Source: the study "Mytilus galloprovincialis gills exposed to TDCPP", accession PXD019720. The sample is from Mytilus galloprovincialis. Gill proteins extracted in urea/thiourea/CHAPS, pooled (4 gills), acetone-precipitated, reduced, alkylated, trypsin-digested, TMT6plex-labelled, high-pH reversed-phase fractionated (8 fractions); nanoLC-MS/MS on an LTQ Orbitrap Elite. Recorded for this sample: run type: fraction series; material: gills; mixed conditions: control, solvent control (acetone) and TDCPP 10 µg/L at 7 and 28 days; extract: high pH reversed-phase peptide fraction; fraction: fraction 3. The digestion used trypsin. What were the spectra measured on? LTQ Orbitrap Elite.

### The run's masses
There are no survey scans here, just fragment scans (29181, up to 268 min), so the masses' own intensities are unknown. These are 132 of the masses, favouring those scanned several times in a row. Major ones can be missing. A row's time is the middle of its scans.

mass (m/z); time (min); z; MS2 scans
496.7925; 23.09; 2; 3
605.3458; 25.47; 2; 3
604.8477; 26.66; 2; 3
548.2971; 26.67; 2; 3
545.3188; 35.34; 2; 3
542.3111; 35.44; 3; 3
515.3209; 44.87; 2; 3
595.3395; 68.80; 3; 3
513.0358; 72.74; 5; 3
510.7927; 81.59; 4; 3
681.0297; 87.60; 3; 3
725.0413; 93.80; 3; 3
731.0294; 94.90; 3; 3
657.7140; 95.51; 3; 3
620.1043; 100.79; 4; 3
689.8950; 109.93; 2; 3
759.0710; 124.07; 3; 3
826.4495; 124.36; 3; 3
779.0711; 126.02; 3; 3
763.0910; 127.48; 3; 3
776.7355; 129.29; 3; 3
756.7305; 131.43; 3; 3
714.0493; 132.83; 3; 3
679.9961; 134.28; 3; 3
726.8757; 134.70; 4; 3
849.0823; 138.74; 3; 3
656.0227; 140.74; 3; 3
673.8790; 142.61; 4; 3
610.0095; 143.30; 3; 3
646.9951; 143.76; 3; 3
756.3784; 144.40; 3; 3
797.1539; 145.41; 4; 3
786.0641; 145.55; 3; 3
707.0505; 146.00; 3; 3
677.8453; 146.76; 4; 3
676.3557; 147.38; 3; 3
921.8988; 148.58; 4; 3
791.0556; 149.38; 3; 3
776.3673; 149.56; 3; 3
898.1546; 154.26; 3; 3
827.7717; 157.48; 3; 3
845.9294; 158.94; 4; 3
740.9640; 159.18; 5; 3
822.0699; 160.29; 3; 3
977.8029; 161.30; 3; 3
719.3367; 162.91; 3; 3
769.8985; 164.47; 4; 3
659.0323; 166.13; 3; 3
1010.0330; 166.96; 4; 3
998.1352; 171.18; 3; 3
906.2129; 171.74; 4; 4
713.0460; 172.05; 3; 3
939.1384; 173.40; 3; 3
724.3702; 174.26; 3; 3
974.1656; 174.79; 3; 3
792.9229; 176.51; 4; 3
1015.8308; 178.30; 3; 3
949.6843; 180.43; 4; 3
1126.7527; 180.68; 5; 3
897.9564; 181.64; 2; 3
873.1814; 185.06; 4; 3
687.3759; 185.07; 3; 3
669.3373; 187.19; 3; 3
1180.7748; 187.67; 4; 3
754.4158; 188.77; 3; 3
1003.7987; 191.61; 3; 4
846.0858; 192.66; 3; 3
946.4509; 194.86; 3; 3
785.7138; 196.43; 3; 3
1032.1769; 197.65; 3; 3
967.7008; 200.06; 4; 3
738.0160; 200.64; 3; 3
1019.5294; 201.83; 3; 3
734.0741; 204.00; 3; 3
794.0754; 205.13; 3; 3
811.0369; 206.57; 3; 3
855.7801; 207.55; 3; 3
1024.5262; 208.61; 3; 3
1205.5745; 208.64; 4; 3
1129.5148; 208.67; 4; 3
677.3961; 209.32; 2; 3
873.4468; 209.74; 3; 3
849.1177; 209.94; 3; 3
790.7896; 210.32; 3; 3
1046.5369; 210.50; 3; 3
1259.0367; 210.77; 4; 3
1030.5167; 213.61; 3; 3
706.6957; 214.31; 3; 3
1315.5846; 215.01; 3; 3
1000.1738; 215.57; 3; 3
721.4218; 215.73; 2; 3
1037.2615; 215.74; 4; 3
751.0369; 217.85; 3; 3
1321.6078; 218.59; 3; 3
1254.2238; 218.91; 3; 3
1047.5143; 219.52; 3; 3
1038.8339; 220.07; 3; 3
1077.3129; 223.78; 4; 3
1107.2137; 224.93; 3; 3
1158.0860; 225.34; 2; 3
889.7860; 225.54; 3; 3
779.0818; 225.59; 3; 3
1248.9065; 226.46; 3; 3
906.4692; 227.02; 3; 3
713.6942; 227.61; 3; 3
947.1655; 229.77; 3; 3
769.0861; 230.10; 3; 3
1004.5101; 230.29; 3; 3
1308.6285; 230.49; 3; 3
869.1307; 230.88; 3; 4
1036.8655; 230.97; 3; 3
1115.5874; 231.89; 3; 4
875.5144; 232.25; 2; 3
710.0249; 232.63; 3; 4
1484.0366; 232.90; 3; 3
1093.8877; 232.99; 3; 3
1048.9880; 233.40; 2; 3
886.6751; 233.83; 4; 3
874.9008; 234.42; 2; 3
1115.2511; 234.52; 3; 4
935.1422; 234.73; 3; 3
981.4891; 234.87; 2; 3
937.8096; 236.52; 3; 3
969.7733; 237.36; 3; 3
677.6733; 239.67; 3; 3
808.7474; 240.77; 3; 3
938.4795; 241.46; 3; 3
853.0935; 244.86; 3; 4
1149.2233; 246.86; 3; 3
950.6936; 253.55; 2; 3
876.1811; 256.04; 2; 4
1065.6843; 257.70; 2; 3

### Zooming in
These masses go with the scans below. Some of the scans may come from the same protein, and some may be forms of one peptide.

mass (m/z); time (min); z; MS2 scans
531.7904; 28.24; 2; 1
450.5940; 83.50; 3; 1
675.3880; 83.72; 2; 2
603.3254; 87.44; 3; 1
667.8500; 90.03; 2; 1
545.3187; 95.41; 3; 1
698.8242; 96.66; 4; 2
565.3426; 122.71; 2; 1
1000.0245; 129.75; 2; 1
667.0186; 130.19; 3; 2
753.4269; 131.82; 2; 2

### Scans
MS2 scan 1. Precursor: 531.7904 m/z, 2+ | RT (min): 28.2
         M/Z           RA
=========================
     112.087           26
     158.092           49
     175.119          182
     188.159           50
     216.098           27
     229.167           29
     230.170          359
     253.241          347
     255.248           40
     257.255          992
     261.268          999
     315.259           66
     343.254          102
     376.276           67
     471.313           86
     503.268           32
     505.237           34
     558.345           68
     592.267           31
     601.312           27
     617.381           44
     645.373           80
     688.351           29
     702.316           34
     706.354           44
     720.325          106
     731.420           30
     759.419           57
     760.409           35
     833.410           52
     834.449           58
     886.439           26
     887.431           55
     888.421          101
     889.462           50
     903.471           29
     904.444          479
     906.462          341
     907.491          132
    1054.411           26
Assignments:
175.119 y1 +R
505.237 y4 +SNE
592.267 y5 +S
720.325 y6 +Q
343.254 b1 +[TMT6plex]-L
471.313 b2 +Q
558.345 b3 +S
645.373 b4 +S
759.419 b5 +N
158.092 y1-17
702.316 y6-18
315.259 a1
617.381 a4
731.420 a5
112.087 immonium R-17
230.170 intact tag
Proposed peptide: [TMT6plex]-LQSSNER
Probability: 99%
From: a variant or close relative of Uncharacterized protein (MGAL_10B077567, A0A8B6HIV7)

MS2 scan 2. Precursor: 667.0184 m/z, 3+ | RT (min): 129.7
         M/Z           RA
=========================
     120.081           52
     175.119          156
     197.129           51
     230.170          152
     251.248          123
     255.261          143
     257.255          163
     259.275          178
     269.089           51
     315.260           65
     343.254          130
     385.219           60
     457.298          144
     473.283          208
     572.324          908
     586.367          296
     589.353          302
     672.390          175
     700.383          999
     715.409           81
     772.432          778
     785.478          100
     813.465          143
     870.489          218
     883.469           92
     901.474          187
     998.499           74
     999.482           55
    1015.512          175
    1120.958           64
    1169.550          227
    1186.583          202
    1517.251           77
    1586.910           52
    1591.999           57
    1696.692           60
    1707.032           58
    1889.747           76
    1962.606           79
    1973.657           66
Assignments:
175.119 y1 +R
473.283 y4 +ANL
586.367 y5 +L
715.409 y6 +E
772.432 y7 +G
901.474 y8 +E
1015.512 y9 +N
1186.583 y11 +GN
343.254 b1 +[TMT6plex]-L
457.298 b2 +N
572.324 b3 +D
700.383 b4 +Q
813.465 b5 +L
870.489 b6 +G
385.219 y3-17
883.469 y8-18
998.499 y9-17
1169.550 y11-17
315.260 a1
672.390 a4
230.170 intact tag
Proposed peptide: [TMT6plex]-LNDQLGNNEGELANLR
Probability: 99%
From: Uncharacterized protein (MGAL_10B077567, A0A8B6HIV7)

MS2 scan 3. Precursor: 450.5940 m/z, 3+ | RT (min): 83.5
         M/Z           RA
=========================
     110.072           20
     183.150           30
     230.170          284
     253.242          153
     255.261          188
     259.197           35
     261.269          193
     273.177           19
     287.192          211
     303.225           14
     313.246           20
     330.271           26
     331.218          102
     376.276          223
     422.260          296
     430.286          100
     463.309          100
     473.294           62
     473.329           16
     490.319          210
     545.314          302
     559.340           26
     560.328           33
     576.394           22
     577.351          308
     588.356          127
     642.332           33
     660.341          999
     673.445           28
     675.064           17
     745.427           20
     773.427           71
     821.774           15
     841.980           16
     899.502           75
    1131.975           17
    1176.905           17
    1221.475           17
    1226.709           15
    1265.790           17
Assignments:
376.276 y1 +K[TMT6plex]
490.319 y2 +N
577.351 y3 +S
331.218 b1 +[TMT6plex]-T
430.286 b2 +V
545.314 b3 +D
660.341 b4 +D
773.427 b5 +L
473.294 y2-17
559.340 y3-18
560.328 y3-17
642.332 b4-18
303.225 a1
745.427 a5
230.170 intact tag
Proposed peptide: [TMT6plex]-TVDDLSNK[TMT6plex]
Probability: 99%
From: Uncharacterized protein (MGAL_10B077567, A0A8B6HIV7)

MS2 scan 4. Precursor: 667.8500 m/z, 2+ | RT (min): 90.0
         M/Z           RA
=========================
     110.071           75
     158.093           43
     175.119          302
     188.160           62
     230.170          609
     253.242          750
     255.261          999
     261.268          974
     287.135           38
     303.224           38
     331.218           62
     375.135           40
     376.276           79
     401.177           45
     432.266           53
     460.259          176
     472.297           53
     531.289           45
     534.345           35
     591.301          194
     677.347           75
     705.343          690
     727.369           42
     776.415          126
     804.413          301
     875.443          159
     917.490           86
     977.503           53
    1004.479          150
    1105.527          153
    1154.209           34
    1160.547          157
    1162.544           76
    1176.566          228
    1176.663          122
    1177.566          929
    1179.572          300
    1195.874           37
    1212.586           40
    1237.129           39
Assignments:
175.119 y1 +R
531.289 y4 +LNE
875.443 y7 +MNV
1004.479 y8 +E
331.218 b1 +[TMT6plex]-T
460.259 b2 +E
591.301 b3 +M
705.343 b4 +N
804.413 b5 +V
917.490 b6 +L
158.093 y1-17
287.135 y2-17
401.177 y3-17
727.369 y6-17
303.224 a1
432.266 a2
677.347 a4
776.415 a5
375.135 internal EMN
230.170 intact tag
Proposed peptide: [TMT6plex]-TEMNVLNER
Probability: 99%
From: Uncharacterized protein (MGAL_10B077567, A0A8B6HIV7)

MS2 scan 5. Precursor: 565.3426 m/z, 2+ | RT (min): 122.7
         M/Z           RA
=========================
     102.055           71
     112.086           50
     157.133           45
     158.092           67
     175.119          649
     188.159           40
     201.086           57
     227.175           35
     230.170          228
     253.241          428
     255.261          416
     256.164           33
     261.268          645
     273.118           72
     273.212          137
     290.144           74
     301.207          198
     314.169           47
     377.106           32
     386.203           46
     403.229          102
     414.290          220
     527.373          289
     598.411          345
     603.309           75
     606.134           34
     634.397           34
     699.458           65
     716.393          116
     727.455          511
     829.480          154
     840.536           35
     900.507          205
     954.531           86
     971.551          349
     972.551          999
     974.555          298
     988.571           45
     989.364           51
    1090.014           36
Assignments:
175.119 y1 +R
290.144 y2 +D
403.229 y3 +I
603.309 y5 +AE
716.393 y6 +L
829.480 y7 +L
301.207 b1 +[TMT6plex]-A
414.290 b2 +L
527.373 b3 +L
598.411 b4 +A
727.455 b5 +E
840.536 b6 +I
158.092 y1-17
273.118 y2-17
386.203 y3-17
273.212 a1
699.458 a5
201.086 internal AE
227.175 internal LL
314.169 internal LAE
102.055 immonium E
112.086 immonium R-17
230.170 intact tag
Proposed peptide: [TMT6plex]-ALLAEIDR
Probability: 99%
From: Uncharacterized protein (MGAL_10B077567, A0A8B6HIV7)

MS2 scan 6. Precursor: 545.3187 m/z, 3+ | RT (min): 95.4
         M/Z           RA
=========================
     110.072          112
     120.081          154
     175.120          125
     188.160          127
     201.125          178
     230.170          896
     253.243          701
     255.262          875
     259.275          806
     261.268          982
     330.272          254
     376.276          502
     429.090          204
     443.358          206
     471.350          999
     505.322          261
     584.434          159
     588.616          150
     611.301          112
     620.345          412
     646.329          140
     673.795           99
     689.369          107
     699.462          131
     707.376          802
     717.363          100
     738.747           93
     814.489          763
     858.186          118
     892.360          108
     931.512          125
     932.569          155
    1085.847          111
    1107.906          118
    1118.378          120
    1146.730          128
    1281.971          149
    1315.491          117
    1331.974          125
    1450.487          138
Assignments:
376.276 y1 +K[TMT6plex]
505.322 y2 +E
620.345 y3 +D
707.376 y4 +S
471.350 b2 +K[TMT6plex]I
584.434 b3 +I
699.462 b4 +D
814.489 b5 +D
689.369 y4-18
330.272 a1
443.358 a2
230.170 intact tag
Proposed peptide: K[TMT6plex]IIDDLSDEK[TMT6plex]
Probability: 98%
From: Uncharacterized protein (MGAL_10B077567, A0A8B6HIV7)

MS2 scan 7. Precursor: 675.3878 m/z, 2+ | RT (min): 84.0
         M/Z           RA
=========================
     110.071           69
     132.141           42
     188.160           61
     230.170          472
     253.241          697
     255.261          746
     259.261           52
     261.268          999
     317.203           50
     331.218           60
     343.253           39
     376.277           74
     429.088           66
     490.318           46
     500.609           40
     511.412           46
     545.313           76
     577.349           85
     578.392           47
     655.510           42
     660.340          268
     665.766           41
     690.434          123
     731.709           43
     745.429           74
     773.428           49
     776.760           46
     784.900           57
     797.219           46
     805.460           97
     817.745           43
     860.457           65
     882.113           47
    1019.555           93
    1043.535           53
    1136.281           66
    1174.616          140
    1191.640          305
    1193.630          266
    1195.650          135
Same neutral mass as scan 3, at another charge. Recurring here: that scan's b1, b3, b4, b5, y1, y2 and y3.
Assignments:
376.277 y1 +K[TMT6plex]
490.318 y2 +N
577.349 y3 +S
690.434 y4 +L
805.460 y5 +D
1019.555 y7 +VD
331.218 b1 +[TMT6plex]-T
545.313 b3 +VD
660.340 b4 +D
773.428 b5 +L
860.457 b6 +S
745.429 a5
230.170 intact tag
Proposed peptide: [TMT6plex]-TVDDLSNK[TMT6plex]
Probability: 99%
From: Uncharacterized protein (MGAL_10B077567, A0A8B6HIV7)

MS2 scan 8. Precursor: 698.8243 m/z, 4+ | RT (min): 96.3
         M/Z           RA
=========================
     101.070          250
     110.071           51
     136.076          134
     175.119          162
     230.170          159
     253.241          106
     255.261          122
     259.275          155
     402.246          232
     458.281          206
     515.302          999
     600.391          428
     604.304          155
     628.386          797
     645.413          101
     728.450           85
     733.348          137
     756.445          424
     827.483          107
Assignments:
175.119 y1 +R
402.246 y3 +VQ
604.304 y5 +SD
733.348 y6 +E
458.281 b2 +[TMT6plex]-LD
515.302 b3 +G
628.386 b4 +L
756.445 b5 +Q
827.483 b6 +A
600.391 a4
728.450 a5
101.070 immonium Q
110.071 immonium H
136.076 immonium Y
230.170 intact tag
Proposed peptide: [TMT6plex]-LDGLQAQYDDEC[Carbamidomethyl]REHESDVQR
Probability: 90%
From: Uncharacterized protein (MGAL_10B077567, A0A8B6HIV7)

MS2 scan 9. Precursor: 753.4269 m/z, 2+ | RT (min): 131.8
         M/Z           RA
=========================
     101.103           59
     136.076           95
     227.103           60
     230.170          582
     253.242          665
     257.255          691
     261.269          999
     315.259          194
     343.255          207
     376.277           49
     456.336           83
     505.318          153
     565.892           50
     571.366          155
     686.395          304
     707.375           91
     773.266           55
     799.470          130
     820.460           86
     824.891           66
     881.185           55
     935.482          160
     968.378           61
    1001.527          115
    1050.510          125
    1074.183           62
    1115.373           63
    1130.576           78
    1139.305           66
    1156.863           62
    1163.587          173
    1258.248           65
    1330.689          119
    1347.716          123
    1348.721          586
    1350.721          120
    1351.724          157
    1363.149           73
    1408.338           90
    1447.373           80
Compared with scan 6, this peptide measures about 128.10 Da lighter. Shared peaks include that scan's y1, y2 and y4. Moved by the same mass: scan 6's b2 to 343.255 (b1 here), b3 to 456.336 (b2 here), b4 to 571.366 (b3 here), b5 to 686.395 (b4 here).
Assignments:
376.277 y1 +K[TMT6plex]
505.318 y2 +E
707.375 y4 +SD
820.460 y5 +L
935.482 y6 +D
1050.510 y7 +D
1163.587 y8 +I
343.255 b1 +[TMT6plex]-I
456.336 b2 +I
571.366 b3 +D
686.395 b4 +D
799.470 b5 +L
1001.527 b7 +SD
1130.576 b8 +E
315.259 a1
230.170 intact tag
Proposed peptide: [TMT6plex]-IIDDLSDEK[TMT6plex]
Probability: 99%
From: Uncharacterized protein (MGAL_10B077567, A0A8B6HIV7)

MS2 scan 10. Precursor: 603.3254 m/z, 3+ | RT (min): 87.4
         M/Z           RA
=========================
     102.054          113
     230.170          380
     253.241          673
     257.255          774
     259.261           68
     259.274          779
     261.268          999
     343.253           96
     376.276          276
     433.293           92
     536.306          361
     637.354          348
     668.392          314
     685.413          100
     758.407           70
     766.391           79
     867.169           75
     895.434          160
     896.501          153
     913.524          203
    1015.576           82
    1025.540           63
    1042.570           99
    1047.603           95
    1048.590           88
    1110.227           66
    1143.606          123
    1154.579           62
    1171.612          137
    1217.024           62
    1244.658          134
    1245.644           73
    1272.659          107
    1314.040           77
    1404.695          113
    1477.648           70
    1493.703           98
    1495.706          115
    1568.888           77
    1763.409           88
Assignments:
376.276 y1 +K[TMT6plex]
536.306 y2 +C[Carbamidomethyl]
637.354 y3 +T
766.391 y4 +E
895.434 y5 +E
343.253 b1 +[TMT6plex]-I
685.413 b4 +RAD
913.524 b6 +LD
1042.570 b7 +E
1171.612 b8 +E
1272.659 b9 +T
668.392 b4-17
896.501 b6-17
1025.540 b7-17
1154.579 b8-17
1244.658 a9
102.054 immonium E
230.170 intact tag
Proposed peptide: [TMT6plex]-IRADLDEETC[Carbamidomethyl]K[TMT6plex]
Probability: 99%
From: Uncharacterized protein (MGAL_10B077567, A0A8B6HIV7)

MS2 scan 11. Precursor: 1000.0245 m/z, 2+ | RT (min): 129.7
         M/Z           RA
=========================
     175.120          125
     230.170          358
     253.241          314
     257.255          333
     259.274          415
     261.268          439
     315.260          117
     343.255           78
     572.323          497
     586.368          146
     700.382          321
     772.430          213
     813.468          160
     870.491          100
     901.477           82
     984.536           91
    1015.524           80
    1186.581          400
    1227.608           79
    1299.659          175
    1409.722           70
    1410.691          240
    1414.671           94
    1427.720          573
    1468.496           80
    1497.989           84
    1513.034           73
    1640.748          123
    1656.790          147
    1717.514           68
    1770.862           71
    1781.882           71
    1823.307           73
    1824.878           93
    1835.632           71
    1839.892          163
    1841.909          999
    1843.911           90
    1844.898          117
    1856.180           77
Same neutral mass as scan 2, in a different charge state and at about the same time. The peaks in common include scan 2's b5, b6, y1, y5, y7, y8, y9 and y11.
Assignments:
175.120 y1 +R
586.368 y5
772.430 y7 +GE
901.477 y8 +E
1015.524 y9 +N
1186.581 y11 +GN
1299.659 y12 +L
1427.720 y13 +Q
1656.790 y15 +ND
343.255 b1 +[TMT6plex]-L
572.323 b3 +ND
700.382 b4 +Q
813.468 b5 +L
870.491 b6 +G
984.536 b7 +N
1227.608 b9 +NE
1409.722 y13-18
1410.691 y13-17
315.260 a1
230.170 intact tag
Proposed peptide: [TMT6plex]-LNDQLGNNEGELANLR
Probability: 99%
From: Uncharacterized protein (MGAL_10B077567, A0A8B6HIV7)

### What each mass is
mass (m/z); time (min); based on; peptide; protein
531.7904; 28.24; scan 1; [TMT6plex]-LQSSNER; a variant or close relative of Uncharacterized protein (A0A8B6HIV7)
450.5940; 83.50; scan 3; [TMT6plex]-TVDDLSNK[TMT6plex]; Uncharacterized protein (A0A8B6HIV7)
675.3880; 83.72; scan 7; [TMT6plex]-TVDDLSNK[TMT6plex]; Uncharacterized protein (A0A8B6HIV7)
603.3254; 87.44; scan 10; [TMT6plex]-IRADLDEETC[Carbamidomethyl]K[TMT6plex]; Uncharacterized protein (A0A8B6HIV7)
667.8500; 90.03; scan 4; [TMT6plex]-TEMNVLNER; Uncharacterized protein (A0A8B6HIV7)
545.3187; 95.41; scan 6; K[TMT6plex]IIDDLSDEK[TMT6plex]; Uncharacterized protein (A0A8B6HIV7)
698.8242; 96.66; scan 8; [TMT6plex]-LDGLQAQYDDEC[Carbamidomethyl]REHESDVQR; Uncharacterized protein (A0A8B6HIV7)
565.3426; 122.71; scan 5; [TMT6plex]-ALLAEIDR; Uncharacterized protein (A0A8B6HIV7)
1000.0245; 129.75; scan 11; [TMT6plex]-LNDQLGNNEGELANLR; Uncharacterized protein (A0A8B6HIV7)
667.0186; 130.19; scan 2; [TMT6plex]-LNDQLGNNEGELANLR; Uncharacterized protein (A0A8B6HIV7)
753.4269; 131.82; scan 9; [TMT6plex]-IIDDLSDEK[TMT6plex]; Uncharacterized protein (A0A8B6HIV7)

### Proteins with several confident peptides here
- Scans 1, 2, 3, 4, 5, 6, 7, 8, 9, 10 and 11: 9 peptides of Uncharacterized protein (MGAL_10B077567, A0A8B6HIV7) or of its close relatives.